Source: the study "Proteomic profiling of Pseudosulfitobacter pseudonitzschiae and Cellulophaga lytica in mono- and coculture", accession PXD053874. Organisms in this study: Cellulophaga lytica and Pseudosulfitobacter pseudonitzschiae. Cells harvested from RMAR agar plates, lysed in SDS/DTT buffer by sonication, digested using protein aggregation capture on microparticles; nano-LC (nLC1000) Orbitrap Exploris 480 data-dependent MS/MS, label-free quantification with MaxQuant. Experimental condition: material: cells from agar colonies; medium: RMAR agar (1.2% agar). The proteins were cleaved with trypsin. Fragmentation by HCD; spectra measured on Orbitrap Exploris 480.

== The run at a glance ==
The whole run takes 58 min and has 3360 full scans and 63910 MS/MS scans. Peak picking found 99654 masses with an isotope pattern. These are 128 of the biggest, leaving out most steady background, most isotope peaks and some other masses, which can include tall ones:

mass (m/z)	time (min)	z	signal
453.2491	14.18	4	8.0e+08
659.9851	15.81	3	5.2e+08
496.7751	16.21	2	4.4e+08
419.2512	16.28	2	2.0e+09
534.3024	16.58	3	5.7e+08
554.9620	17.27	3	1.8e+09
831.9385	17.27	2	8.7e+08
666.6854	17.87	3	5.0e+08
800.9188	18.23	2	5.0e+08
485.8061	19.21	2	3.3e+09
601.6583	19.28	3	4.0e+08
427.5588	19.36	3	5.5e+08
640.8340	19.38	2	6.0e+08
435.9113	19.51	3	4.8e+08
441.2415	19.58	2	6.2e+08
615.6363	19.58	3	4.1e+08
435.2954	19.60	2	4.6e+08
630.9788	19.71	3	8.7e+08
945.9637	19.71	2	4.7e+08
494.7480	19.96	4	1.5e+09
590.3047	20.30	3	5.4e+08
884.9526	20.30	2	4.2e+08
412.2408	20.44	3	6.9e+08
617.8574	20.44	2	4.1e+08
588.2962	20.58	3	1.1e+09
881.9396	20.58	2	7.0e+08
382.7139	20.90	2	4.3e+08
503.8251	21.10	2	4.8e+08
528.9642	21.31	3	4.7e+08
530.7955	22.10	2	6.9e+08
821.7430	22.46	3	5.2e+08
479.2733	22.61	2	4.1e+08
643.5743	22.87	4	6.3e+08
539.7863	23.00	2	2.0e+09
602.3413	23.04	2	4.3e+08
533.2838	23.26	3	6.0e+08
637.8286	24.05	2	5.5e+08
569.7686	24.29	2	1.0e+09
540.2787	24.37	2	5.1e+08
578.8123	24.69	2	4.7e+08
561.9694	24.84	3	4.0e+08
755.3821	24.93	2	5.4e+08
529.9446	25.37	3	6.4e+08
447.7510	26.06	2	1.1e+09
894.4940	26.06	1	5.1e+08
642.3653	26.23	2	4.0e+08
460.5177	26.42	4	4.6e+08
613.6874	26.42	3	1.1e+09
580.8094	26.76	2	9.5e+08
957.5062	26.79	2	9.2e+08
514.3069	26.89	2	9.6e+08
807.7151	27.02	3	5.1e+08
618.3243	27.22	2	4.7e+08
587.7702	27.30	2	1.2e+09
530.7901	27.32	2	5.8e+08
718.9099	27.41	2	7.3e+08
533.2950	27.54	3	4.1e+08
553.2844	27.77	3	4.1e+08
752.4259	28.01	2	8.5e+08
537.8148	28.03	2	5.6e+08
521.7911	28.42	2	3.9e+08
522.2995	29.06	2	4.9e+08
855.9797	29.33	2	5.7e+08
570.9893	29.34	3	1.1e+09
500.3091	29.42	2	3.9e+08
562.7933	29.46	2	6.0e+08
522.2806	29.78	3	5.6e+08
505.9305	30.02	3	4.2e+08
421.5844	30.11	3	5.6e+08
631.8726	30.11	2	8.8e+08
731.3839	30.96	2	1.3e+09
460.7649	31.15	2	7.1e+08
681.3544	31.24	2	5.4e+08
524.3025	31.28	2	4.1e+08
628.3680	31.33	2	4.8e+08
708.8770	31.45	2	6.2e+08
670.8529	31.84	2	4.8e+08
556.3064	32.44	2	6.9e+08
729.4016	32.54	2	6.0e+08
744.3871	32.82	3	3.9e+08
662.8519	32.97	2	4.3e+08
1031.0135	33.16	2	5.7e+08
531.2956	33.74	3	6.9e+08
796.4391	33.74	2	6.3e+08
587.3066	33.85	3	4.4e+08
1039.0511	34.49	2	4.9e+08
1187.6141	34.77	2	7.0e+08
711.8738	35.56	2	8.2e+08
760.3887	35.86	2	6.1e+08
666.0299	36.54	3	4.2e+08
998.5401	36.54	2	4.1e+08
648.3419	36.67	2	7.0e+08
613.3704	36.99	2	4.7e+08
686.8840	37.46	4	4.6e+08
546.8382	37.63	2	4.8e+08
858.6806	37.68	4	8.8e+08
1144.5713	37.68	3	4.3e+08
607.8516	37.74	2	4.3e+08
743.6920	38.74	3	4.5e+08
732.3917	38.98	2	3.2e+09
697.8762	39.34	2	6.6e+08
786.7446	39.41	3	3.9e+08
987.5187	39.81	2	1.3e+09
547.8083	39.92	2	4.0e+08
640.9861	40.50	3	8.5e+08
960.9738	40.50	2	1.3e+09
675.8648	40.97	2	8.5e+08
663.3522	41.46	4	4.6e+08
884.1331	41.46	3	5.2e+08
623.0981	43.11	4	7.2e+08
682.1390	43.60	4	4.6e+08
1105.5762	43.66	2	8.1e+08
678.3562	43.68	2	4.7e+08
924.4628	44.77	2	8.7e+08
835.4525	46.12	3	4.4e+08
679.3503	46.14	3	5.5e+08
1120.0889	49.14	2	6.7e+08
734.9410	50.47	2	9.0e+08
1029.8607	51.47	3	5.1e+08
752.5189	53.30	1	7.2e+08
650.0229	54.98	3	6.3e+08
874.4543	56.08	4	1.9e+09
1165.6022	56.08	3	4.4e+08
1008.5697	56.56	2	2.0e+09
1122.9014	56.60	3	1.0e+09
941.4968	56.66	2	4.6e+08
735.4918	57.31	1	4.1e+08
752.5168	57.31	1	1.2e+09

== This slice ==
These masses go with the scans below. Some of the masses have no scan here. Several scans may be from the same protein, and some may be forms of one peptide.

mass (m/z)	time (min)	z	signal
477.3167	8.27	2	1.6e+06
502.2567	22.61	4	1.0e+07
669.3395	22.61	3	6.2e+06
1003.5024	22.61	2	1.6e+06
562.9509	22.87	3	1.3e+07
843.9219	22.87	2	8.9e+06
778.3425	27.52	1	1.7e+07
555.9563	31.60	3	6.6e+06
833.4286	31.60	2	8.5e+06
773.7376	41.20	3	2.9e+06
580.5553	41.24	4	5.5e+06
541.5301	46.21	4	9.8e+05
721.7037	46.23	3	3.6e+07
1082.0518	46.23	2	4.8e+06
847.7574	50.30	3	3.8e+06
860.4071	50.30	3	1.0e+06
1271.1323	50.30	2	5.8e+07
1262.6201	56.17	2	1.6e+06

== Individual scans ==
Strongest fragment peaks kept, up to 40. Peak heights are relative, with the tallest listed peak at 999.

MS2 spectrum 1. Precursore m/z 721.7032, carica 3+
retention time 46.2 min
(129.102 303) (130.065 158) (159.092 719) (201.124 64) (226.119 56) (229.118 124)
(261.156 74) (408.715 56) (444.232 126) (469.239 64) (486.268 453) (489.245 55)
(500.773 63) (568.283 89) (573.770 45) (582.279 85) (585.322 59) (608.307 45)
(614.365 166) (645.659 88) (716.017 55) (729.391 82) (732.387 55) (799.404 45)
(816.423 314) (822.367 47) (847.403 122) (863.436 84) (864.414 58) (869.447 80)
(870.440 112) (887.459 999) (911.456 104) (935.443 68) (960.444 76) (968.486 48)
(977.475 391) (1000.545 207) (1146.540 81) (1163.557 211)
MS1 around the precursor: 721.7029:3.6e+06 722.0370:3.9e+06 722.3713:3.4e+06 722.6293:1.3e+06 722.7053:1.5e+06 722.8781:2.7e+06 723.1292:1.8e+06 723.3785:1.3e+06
Top candidate: LDIKDFMNWIASDKPQNK
Confidence: almost certain, 99%
Source protein: DUF2723 domain-containing protein (Celly_1849, F0RCH5)
Identified fragments: 887.459 y8 | 159.092 immonium W | 486.268 y4 | 977.475 b8 | 816.423 y7 | 129.102 y1-H2O | 1163.557 b9 | 1000.545 y9 | 614.365 y5 | 444.232 y8^2 | 229.118 b2 | 847.403 y14^2 | 870.440 y8-NH3 | 911.456 y15^2 | 582.279 b9^2 | 863.436 b7 | 729.391 y6 | 1146.540 b9-NH3 | 869.447 y8-H2O | 960.444 b8-NH3 | 261.156 y2 | 201.124 a2 | 469.239 y4-NH3 | 500.773 y9^2 | 585.322 b5 | 408.715 y7^2 | 226.119 internal PQ | 489.245 b8^2 | 732.387 b6 | 573.770 b9-NH3^2 | 799.404 y7-NH3

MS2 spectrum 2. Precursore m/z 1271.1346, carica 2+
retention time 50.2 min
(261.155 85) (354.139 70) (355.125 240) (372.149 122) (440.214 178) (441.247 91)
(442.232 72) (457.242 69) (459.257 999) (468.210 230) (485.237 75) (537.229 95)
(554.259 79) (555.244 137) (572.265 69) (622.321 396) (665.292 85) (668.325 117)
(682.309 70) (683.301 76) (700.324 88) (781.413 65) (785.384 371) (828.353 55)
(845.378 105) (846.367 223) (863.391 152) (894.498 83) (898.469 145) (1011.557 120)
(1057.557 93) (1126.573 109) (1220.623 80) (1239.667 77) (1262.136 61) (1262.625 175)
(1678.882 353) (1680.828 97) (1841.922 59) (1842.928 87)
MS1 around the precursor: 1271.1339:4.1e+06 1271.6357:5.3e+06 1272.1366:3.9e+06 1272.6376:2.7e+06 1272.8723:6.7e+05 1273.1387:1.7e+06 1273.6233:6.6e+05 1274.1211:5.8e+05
Top candidate: QGADLSQYPDNLLDLIYYPTNK
Confidence: almost certain, 99%
Source protein: DUF2723 domain-containing protein (Celly_1849, F0RCH5)
Identified fragments: 459.257 y4 | 622.321 y5 | 785.384 y6 | 1678.882 y14 | 355.125 b4-NH3 | 468.210 b5-NH3 | 846.367 b8-NH3 | 440.214 internal PDNL | 1262.625 p-NH3^2 | 863.391 b8 | 898.469 y7 | 555.244 b6-NH3 | 372.149 b4 | 1011.557 y8 | 668.325 internal PDNLLD | 1126.573 y9 | 845.378 b8-H2O | 441.247 y4-H2O | 700.324 b7 | 1842.928 y15 13C | 261.155 y2 | 554.259 b6-H2O | 1239.667 y10 | 683.301 b7-NH3 | 485.237 b5 | 442.232 y4-NH3 | 354.139 b4-H2O | 682.309 b7-H2O | 457.242 a5 | 572.265 b6 | 1262.136 p-H2O^2 | 1841.922 y15

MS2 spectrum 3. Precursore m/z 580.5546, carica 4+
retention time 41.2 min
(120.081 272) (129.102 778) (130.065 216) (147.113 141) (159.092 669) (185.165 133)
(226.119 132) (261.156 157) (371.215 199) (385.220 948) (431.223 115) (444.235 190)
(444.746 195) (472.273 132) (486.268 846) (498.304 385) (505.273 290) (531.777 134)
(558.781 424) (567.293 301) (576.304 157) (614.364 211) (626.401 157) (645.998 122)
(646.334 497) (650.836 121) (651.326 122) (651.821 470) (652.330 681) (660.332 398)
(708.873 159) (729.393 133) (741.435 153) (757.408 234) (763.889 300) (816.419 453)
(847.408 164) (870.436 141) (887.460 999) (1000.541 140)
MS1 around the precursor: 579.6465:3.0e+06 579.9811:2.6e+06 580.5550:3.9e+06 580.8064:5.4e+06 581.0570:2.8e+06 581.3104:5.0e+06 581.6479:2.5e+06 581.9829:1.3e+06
Against scan 1, this peptide measures about 156.10 Da heavier. The peaks in common include that scan's y4, y5, y6, y7, y8, y8^2, y9 and y14^2. Moved by the same mass, divided by the ion's charge: scan 1's b2 to 385.220 (b3 here), b5 to 741.435 (b6 here), b8^2 to 567.293 (b9^2 here), b9^2 to 660.332 (b10^2 here).
Top candidate: RLDIKDFMNWIASDKPQNK
Confidence: almost certain, 99%
Source protein: DUF2723 domain-containing protein (Celly_1849, F0RCH5)
Identified fragments: 887.460 y8 | 385.220 b3 | 486.268 y4 | 129.102 y1-H2O | 159.092 immonium W | 651.821 b10-NH3^2 | 816.419 y7 | 558.781 b9-NH3^2 | 660.332 b10^2 | 498.304 b4 | 567.293 b9^2 | 120.081 immonium F | 614.364 y5 | 371.215 b6^2 | 444.746 b7^2 | 444.235 y8^2 | 847.408 y14^2 | 576.304 p-NH3^4 | 626.401 b5 | 261.156 y2 | 741.435 b6 | 870.436 y8-NH3 | 147.113 y1 | 1000.541 y9 | 729.393 y6 | 226.119 internal PQ | 651.326 b10-H2O^2 | 650.836 y11^2

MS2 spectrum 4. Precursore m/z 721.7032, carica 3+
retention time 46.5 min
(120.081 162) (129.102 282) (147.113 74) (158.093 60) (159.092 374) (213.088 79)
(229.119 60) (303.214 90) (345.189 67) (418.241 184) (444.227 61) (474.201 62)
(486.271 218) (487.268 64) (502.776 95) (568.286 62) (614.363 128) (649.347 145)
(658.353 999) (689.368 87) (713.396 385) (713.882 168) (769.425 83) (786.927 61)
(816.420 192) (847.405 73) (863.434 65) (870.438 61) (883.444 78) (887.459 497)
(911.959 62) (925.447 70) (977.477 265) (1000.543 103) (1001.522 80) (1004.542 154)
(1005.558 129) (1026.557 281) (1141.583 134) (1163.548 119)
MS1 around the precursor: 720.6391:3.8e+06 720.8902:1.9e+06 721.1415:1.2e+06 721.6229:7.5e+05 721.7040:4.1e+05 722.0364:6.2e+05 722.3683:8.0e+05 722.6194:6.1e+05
Same precursor as scan 1 and at about the same time. The peaks in common include that scan's b8, b9, y4, y5, y7, y8, y9 and y14^2.
Top candidate: LDIKDFMNWIASDKPQNK
Confidence: almost certain, 99%
Source protein: DUF2723 domain-containing protein (Celly_1849, F0RCH5)
Identified fragments: 887.459 y8 | 159.092 immonium W | 129.102 y1-H2O | 977.477 b8 | 486.271 y4 | 816.420 y7 | 120.081 immonium F | 614.363 y5 | 1163.548 b9 | 1000.543 y9 | 147.113 y1 | 847.405 y14^2 | 863.434 b7 | 870.438 y8-NH3 | 229.119 b2

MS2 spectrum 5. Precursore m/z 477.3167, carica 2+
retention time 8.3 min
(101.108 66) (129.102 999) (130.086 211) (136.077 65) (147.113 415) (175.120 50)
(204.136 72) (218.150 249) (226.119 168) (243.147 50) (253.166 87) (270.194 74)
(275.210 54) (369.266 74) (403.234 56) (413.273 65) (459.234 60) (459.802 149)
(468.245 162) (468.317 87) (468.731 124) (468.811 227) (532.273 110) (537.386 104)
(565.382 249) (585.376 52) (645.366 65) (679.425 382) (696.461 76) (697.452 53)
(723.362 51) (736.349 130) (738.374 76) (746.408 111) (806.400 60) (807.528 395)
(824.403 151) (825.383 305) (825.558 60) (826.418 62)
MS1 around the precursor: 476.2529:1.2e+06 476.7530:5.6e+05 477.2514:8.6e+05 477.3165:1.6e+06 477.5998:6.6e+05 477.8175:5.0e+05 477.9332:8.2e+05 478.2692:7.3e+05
Top candidate: IRVPVNKK
Confidence: almost certain, 99%
Source protein: DUF2723 domain-containing protein (Celly_1849, F0RCH5)
Identified fragments: 129.102 y1-H2O | 147.113 y1 | 807.528 b7 | 679.425 b6 | 565.382 b5 | 468.811 p-NH3^2 | 130.086 y1-NH3 | 253.166 b2-NH3 | 468.317 p-H2O^2 | 270.194 b2 | 369.266 b3 | 101.108 immonium K | 275.210 y2 | 585.376 y5
Probably co-isolated: KEAEKVTIEAQGK [z=3] - 204.136 y2 | 403.234 y4 | 532.273 y5 | 645.366 y6 | 746.408 y7

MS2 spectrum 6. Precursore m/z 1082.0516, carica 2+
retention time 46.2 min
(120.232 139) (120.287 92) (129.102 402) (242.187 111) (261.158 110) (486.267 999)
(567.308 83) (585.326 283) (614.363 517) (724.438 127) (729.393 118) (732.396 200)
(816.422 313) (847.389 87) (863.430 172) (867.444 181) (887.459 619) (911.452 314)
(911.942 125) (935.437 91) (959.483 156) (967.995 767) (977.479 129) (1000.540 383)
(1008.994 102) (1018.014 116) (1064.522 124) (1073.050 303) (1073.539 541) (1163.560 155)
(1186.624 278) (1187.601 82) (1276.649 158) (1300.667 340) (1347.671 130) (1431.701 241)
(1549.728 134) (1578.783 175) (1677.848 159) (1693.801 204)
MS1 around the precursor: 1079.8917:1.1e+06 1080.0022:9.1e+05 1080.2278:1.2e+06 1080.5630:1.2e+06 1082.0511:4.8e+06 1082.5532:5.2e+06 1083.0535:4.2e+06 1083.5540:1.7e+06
The same neutral mass as scan 1, in a different charge state and at about the same time. Shared peaks include that scan's y2, y4, y5, y6, y7, y8, y9 and y15^2.
Top candidate: LDIKDFMNWIASDKPQNK
Confidence: almost certain, 99%
Source protein: DUF2723 domain-containing protein (Celly_1849, F0RCH5)
Identified fragments: 486.267 y4 | 967.995 y16^2 | 887.459 y8 | 1073.539 p-NH3^2 | 614.363 y5 | 129.102 y1-H2O | 1000.540 y9 | 1300.667 y11 | 911.452 y15^2 | 816.422 y7 | 1073.050 p-H2O^2 | 585.326 b5 | 1186.624 y10 | 1431.701 y12 | 1693.801 y14 | 732.396 b6 | 1578.783 y13 | 863.430 b7 | 1677.848 b14 | 1276.649 b10 | 959.483 b8-H2O | 1163.560 b9 | 1549.728 b13 | 1347.671 b11 | 977.479 b8 | 729.393 y6 | 242.187 internal IK | 261.158 y2 | 1008.994 b17^2 | 567.308 b5-H2O

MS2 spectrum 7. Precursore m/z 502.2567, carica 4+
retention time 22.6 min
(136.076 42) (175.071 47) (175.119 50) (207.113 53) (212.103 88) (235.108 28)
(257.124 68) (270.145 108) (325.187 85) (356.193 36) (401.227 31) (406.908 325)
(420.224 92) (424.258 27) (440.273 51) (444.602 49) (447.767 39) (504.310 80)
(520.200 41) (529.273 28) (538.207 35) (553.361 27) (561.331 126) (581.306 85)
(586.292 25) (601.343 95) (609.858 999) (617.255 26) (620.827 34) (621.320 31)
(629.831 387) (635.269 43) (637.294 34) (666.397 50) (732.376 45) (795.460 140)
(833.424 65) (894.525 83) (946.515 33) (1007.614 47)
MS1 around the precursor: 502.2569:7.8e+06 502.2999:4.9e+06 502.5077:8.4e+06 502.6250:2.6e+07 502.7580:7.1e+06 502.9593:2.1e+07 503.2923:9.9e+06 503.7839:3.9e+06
Top candidate: AYTSDPIPSQLTHEKYR
Confidence: almost certain, 99%
Source protein: DUF2723 domain-containing protein (Celly_1849, F0RCH5)
Identified fragments: 629.831 y10^2 | 420.224 y10^3 | 581.306 y9^2 | 833.424 y6 | 207.113 a2 | 175.119 y1 | 732.376 y5 | 635.269 b6 | 136.076 immonium Y | 520.200 b5-H2O | 538.207 b5 | 620.827 y10-H2O^2 | 946.515 y7 | 621.320 y10-NH3^2 | 529.273 y8-NH3^2 | 235.108 b2 | 617.255 b6-H2O
Probably co-isolated: SSIPNLVNQIHKR [z=3] - 175.071 b2 | 440.273 y3 | 553.361 y4 | 795.460 y6 | 894.525 y7 | 1007.614 y8

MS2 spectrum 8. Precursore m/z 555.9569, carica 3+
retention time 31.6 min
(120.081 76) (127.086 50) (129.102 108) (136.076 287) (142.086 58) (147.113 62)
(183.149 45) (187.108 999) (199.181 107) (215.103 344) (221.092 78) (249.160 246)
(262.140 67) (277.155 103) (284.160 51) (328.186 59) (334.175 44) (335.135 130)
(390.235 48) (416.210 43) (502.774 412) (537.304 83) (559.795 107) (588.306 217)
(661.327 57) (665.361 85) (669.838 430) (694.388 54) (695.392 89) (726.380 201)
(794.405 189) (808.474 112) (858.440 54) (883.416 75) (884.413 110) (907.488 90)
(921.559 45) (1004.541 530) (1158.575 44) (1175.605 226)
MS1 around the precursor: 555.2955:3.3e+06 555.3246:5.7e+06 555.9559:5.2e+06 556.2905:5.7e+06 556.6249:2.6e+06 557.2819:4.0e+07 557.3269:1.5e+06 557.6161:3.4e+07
Top candidate: DVIYGNPLEQFKDK
Confidence: almost certain, 99%
Source protein: DUF2723 domain-containing protein (Celly_1849, F0RCH5)
Identified fragments: 187.108 a2 | 1004.541 y8 | 669.838 y11^2 | 502.774 y8^2 | 215.103 b2 | 136.076 immonium Y | 249.160 internal IY-CO | 1175.605 y10 | 588.306 y10^2 | 726.380 y12^2 | 794.405 y6 | 335.135 internal YGN | 129.102 y1-H2O | 559.795 y9^2 | 277.155 internal IY | 907.488 y7 | 665.361 y5 | 537.304 y4 | 221.092 internal YG | 120.081 immonium F | 262.140 y2 | 147.113 y1 | 328.186 b3 | 661.327 y11-NH3^2 | 390.235 y3 | 1158.575 y10-NH3 | 334.175 internal IYG

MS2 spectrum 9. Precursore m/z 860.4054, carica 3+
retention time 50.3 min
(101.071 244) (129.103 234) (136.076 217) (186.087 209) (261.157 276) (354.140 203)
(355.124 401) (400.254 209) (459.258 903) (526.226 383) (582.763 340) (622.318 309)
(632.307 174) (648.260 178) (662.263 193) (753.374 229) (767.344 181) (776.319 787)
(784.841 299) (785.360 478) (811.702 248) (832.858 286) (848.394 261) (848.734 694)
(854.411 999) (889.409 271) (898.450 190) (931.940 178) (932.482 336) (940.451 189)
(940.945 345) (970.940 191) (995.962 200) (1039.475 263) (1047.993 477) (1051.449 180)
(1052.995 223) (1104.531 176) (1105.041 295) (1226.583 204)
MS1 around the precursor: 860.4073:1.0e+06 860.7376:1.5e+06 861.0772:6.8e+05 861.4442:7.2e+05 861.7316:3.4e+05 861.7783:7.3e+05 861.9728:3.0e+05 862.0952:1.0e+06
Top candidate: QGADLSQYPDNLLDLIYYPTNK and a calcium ion in place of two protons (+37.947 Da), position not fixed by the fragments
Confidence: about even, 40%
Source protein: DUF2723 domain-containing protein (Celly_1849, F0RCH5), if the peptide is right
Identified fragments: 854.411 p-H2O^3 | 459.258 y4 | 1047.993 y17^2 | 355.124 b4-NH3 | 940.945 y15^2 13C | 622.318 y5 | 1105.041 y18^2 13C | 261.157 y2 | 1039.475 y17-NH3^2 | 101.071 a1 | 129.103 y1-H2O | 136.076 immonium Y | 186.087 b2 | 354.140 b4-H2O | 995.962 y16-NH3^2 | 940.451 y15^2 | 931.940 y15-NH3^2 | 1104.531 y18^2

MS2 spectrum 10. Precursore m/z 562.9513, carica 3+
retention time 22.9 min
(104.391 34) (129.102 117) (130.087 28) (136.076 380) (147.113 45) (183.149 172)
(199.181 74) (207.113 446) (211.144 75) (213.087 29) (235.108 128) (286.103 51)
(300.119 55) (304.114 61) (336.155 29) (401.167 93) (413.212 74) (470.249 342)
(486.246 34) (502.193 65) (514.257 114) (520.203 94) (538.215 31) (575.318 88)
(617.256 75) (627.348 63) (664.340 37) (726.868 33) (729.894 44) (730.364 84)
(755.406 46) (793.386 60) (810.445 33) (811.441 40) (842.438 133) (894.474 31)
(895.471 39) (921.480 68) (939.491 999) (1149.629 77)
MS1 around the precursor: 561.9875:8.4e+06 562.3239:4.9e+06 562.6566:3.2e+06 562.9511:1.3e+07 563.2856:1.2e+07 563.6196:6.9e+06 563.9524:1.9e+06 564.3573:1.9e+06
Relative to scan 7, the neutral mass is about 319.17 Da lighter. Shared peaks include that scan's b2 and b5. Moved by the same mass, divided by the ion's charge: scan 7's y5 to 413.212 (y3 here), y6 to 514.257 (y4 here), y7 to 627.348 (y5 here), y10^2 to 470.249 (y8^2 here).
Top candidate: AYTSDPIPSQLTHEK
Confidence: almost certain, 99%
Source protein: DUF2723 domain-containing protein (Celly_1849, F0RCH5)
Identified fragments: 939.491 y8 | 207.113 y3^2 | 136.076 immonium Y | 470.249 y8^2 | 183.149 internal PI-CO | 842.438 y7 | 235.108 b2 | 129.102 y1-H2O | 514.257 y4 | 520.203 b5-H2O | 401.167 internal TSDP | 575.318 y10^2 | 1149.629 y10 | 617.256 b6-H2O | 211.144 internal PI | 413.212 y3 | 921.480 y8-H2O | 627.348 y5 | 304.114 internal TSD | 300.119 internal SDP | 286.103 internal TSD-H2O | 755.406 y6 | 147.113 y1 | 664.340 internal PSQLTH | 726.868 y13^2 | 538.215 b5 | 336.155 b3 | 213.087 internal DP | 130.087 y1-NH3

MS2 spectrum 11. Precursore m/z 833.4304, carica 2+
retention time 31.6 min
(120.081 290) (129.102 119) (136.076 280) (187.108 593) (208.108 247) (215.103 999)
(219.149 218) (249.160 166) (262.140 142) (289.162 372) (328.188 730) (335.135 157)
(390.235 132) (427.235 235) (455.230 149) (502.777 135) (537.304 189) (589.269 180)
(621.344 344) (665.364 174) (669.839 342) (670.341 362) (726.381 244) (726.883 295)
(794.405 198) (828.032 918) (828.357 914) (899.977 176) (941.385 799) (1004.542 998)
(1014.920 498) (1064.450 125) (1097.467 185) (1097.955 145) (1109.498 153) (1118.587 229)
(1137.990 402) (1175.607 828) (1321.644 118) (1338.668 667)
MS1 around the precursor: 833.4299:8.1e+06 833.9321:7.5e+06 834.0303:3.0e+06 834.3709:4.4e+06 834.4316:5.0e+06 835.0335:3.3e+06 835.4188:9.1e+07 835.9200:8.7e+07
Same neutral mass as scan 8, in a different charge state and at about the same time. Shared peaks include scan 8's y4, y5, y6, y8, y8^2, y10, y11^2 and y12^2.
Top candidate: DVIYGNPLEQFKDK
Confidence: almost certain, 99%
Source protein: DUF2723 domain-containing protein (Celly_1849, F0RCH5)
Identified fragments: 215.103 b2 | 1004.542 y8 | 1175.607 y10 | 328.188 b3 | 1338.668 y11 | 187.108 a2 | 670.341 y11^2 13C | 669.839 y11^2 | 726.883 y12^2 13C | 120.081 immonium F | 136.076 immonium Y | 726.381 y12^2 | 1118.587 y9 | 794.405 y6 | 537.304 y4 | 665.364 y5 | 335.135 internal YGN | 262.140 y2 | 502.777 y8^2 | 390.235 y3 | 129.102 y1-H2O | 1321.644 y11-NH3

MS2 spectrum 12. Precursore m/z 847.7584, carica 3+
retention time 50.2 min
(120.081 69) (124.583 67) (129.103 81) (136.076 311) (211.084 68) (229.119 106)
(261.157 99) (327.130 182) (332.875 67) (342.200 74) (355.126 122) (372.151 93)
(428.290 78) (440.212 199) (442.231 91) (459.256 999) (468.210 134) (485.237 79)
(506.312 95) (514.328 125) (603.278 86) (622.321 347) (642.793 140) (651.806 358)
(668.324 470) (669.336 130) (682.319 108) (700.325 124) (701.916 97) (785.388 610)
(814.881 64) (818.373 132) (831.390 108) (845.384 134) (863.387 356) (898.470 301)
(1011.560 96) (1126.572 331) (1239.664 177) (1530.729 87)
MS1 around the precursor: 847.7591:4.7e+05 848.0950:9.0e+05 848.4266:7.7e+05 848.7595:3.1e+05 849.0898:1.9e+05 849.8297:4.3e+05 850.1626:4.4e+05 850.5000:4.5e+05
The same neutral mass as scan 2, in a different charge state and at about the same time. The peaks in common include scan 2's y2, y4, y5, y6, y7, y8, y9 and y10.
Top candidate: QGADLSQYPDNLLDLIYYPTNK
Confidence: almost certain, 99%
Source protein: DUF2723 domain-containing protein (Celly_1849, F0RCH5)
Identified fragments: 459.256 y4 | 785.388 y6 | 668.324 internal PDNLLD | 863.387 b8 | 622.321 y5 | 1126.572 y9 | 136.076 immonium Y | 898.470 y7 | 440.212 internal PDNL | 327.130 internal PDN | 1239.664 y10 | 468.210 b5-NH3 | 845.384 b8-H2O | 700.325 b7 | 355.126 b4-NH3 | 682.319 b7-H2O | 229.119 internal DL | 261.157 y2 | 1011.560 y8 | 372.151 b4 | 442.231 y4-NH3 | 1530.729 b14 | 129.103 y1-H2O | 485.237 b5

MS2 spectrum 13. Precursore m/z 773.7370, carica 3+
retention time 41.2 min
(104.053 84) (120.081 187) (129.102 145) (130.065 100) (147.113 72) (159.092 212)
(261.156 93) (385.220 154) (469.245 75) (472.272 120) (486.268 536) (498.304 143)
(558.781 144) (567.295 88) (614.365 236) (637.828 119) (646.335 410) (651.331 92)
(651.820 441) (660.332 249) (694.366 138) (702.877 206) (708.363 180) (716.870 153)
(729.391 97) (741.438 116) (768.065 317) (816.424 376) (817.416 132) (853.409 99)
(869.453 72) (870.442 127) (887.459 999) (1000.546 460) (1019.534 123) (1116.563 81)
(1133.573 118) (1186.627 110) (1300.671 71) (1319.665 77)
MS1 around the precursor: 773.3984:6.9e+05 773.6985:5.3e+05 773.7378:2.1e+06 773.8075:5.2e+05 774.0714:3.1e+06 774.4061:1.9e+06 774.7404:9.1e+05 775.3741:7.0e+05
Same neutral mass as scan 3, in a different charge state and at about the same time. Recurring here: that scan's y1, y2, y4, y5, y6, y7, y8 and y9.
Top candidate: RLDIKDFMNWIASDKPQNK
Confidence: almost certain, 99%
Source protein: DUF2723 domain-containing protein (Celly_1849, F0RCH5)
Identified fragments: 887.459 y8 | 486.268 y4 | 1000.546 y9 | 651.820 b10-NH3^2 | 816.424 y7 | 768.065 p-NH3^3 | 660.332 b10^2 | 614.365 y5 | 159.092 immonium W | 120.081 immonium F | 708.363 b11-NH3^2 | 385.220 b3 | 716.870 b11^2 | 129.102 y1-H2O | 558.781 b9-NH3^2 | 498.304 b4 | 870.442 y8-NH3 | 1019.534 b8 | 1133.573 b9 | 1186.627 y10 | 729.391 y6 | 261.156 y2 | 651.331 b10-H2O^2 | 567.295 b9^2 | 104.053 immonium M | 1116.563 b9-NH3 | 1319.665 b10 | 469.245 y4-NH3 | 147.113 y1 | 869.453 y8-H2O | 1300.671 y11

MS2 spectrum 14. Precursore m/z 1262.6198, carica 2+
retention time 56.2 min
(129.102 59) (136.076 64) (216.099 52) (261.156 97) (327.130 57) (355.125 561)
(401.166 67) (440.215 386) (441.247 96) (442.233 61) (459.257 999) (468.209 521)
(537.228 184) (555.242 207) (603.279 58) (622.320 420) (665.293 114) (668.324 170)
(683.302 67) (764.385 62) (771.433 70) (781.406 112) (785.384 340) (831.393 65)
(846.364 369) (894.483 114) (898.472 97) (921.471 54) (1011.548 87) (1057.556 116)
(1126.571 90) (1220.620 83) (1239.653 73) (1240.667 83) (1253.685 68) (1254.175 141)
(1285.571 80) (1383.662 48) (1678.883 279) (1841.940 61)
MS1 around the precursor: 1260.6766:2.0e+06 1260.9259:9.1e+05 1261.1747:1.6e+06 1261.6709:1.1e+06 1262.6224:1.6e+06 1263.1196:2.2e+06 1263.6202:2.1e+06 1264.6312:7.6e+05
Compared with scan 12, the neutral mass is about 17.03 Da lighter. Recurring here: that scan's y2, y4, y5, y6, y7, y8, y9 and y10. Moved by the same mass: that scan's b4 to 355.125, b5 to 468.209, b7 to 683.302, b8 to 846.364.
Top candidate: (pyro)-QGADLSQYPDNLLDLIYYPTNK
Confidence: almost certain, 99%
Source protein: DUF2723 domain-containing protein (Celly_1849, F0RCH5)
Identified fragments: 459.257 y4 | 355.125 b4 | 468.209 b5 | 622.320 y5 | 440.215 a5 | 846.364 b8 | 785.384 y6 | 1678.883 y14 | 555.242 b6 | 537.228 b6-H2O | 668.324 internal PDNLLD | 665.293 b7-H2O | 898.472 y7 | 261.156 y2 | 441.247 y4-H2O | 1126.571 y9 | 1011.548 y8 | 1240.667 y10 13C | 1285.571 b12 | 1239.653 y10 | 683.302 b7 | 136.076 immonium Y | 1841.940 y15 | 442.233 y4-NH3 | 129.102 y1-H2O | 327.130 a4 | 921.471 y15^2 | 216.099 internal SQ

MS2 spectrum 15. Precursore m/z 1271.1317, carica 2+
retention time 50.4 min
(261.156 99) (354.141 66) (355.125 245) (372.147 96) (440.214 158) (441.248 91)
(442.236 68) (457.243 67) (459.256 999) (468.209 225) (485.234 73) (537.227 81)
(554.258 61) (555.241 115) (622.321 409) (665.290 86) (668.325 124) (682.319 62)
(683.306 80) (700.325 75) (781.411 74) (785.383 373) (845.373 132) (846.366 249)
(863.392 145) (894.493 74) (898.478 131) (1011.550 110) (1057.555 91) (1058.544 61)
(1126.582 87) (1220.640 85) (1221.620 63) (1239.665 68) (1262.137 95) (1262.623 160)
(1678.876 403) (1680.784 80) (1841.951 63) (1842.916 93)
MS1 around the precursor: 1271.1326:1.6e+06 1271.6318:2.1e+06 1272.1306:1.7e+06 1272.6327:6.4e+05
Same neutral mass as scan 12, at another charge and at about the same time. Shared peaks include scan 12's y2, y4, y5, y6, y7, y8, y9 and y10.
Top candidate: QGADLSQYPDNLLDLIYYPTNK
Confidence: almost certain, 99%
Source protein: DUF2723 domain-containing protein (Celly_1849, F0RCH5)
Identified fragments: 459.256 y4 | 622.321 y5 | 1678.876 y14 | 785.383 y6 | 846.366 b8-NH3 | 355.125 b4-NH3 | 468.209 b5-NH3 | 1262.623 p-NH3^2 | 440.214 internal PDNL | 863.392 b8 | 845.373 b8-H2O | 898.478 y7 | 668.325 internal PDNLLD | 555.241 b6-NH3 | 1011.550 y8 | 261.156 y2 | 372.147 b4 | 1262.137 p-H2O^2 | 441.248 y4-H2O | 1126.582 y9 | 683.306 b7-NH3 | 700.325 b7 | 485.234 b5 | 442.236 y4-NH3 | 1239.665 y10 | 457.243 a5 | 354.141 b4-H2O | 1841.951 y15 | 682.319 b7-H2O | 554.258 b6-H2O

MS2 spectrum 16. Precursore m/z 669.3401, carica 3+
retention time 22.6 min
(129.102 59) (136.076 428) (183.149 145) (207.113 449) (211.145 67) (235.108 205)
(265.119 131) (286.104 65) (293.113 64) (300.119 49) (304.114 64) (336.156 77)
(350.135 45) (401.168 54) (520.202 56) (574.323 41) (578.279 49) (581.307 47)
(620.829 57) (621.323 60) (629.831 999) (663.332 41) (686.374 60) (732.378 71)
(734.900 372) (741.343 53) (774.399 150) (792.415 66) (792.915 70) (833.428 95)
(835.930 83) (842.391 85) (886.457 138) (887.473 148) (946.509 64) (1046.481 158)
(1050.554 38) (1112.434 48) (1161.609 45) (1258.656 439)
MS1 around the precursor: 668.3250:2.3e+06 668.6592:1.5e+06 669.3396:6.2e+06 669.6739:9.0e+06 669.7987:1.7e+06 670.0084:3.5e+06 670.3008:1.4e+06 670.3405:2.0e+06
Same neutral mass as scan 7, at another charge and at about the same time. Shared peaks include scan 7's b2, y5, y6, y7, y9^2 and y10^2.
Top candidate: AYTSDPIPSQLTHEKYR
Confidence: almost certain, 99%
Source protein: DUF2723 domain-containing protein (Celly_1849, F0RCH5)
Identified fragments: 629.831 y10^2 | 207.113 a2 | 1258.656 y10 | 136.076 immonium Y | 734.900 y12^2 | 235.108 b2 | 183.149 internal PI-CO | 886.457 y15^2 | 265.119 internal YT | 833.428 y6 | 835.930 y14^2 | 336.156 b3 | 732.378 y5 | 792.915 y13^2 13C | 211.145 internal PI | 792.415 y13^2 | 286.104 internal TSD-H2O | 304.114 internal TSD | 946.509 y7 | 686.374 y11^2 | 621.323 y10-NH3^2 | 620.829 y10-H2O^2 | 520.202 b5-H2O | 401.168 internal TSDP | 300.119 internal SDP | 581.307 y9^2 | 1161.609 y9 | 663.332 p-H2O^3

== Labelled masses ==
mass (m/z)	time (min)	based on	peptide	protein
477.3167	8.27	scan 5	IRVPVNKK	DUF2723 domain-containing protein (F0RCH5)
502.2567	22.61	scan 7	AYTSDPIPSQLTHEKYR	DUF2723 domain-containing protein (F0RCH5)
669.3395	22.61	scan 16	AYTSDPIPSQLTHEKYR	DUF2723 domain-containing protein (F0RCH5)
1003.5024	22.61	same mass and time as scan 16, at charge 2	AYTSDPIPSQLTHEKYR	DUF2723 domain-containing protein (F0RCH5)
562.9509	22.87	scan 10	AYTSDPIPSQLTHEK	DUF2723 domain-containing protein (F0RCH5)
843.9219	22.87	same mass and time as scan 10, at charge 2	AYTSDPIPSQLTHEK	DUF2723 domain-containing protein (F0RCH5)
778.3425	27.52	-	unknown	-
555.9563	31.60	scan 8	DVIYGNPLEQFKDK	DUF2723 domain-containing protein (F0RCH5)
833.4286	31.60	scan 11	DVIYGNPLEQFKDK	DUF2723 domain-containing protein (F0RCH5)
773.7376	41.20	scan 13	RLDIKDFMNWIASDKPQNK	DUF2723 domain-containing protein (F0RCH5)
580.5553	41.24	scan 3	RLDIKDFMNWIASDKPQNK	DUF2723 domain-containing protein (F0RCH5)
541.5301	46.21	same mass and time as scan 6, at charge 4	LDIKDFMNWIASDKPQNK	DUF2723 domain-containing protein (F0RCH5)
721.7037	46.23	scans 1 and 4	LDIKDFMNWIASDKPQNK	DUF2723 domain-containing protein (F0RCH5)
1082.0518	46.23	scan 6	LDIKDFMNWIASDKPQNK	DUF2723 domain-containing protein (F0RCH5)
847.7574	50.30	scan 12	QGADLSQYPDNLLDLIYYPTNK	DUF2723 domain-containing protein (F0RCH5)
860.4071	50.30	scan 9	QGADLSQYPDNLLDLIYYPTNK with a calcium ion in place of two protons (+37.947 Da) (unlocalised) (only a guess)	DUF2723 domain-containing protein (F0RCH5), if the peptide is right
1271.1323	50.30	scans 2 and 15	QGADLSQYPDNLLDLIYYPTNK	DUF2723 domain-containing protein (F0RCH5)
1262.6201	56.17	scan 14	(pyro)-QGADLSQYPDNLLDLIYYPTNK	DUF2723 domain-containing protein (F0RCH5)

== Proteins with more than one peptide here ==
- Scans 1, 2, 3, 4, 5, 6, 7, 8, 10, 11, 12, 13, 14, 15 and 16: 7 peptides of DUF2723 domain-containing protein (Celly_1849, F0RCH5). These scans cover residues 729-745, 750-782 and 790-819 of its 1117 residues. Scan 9 may belong here too.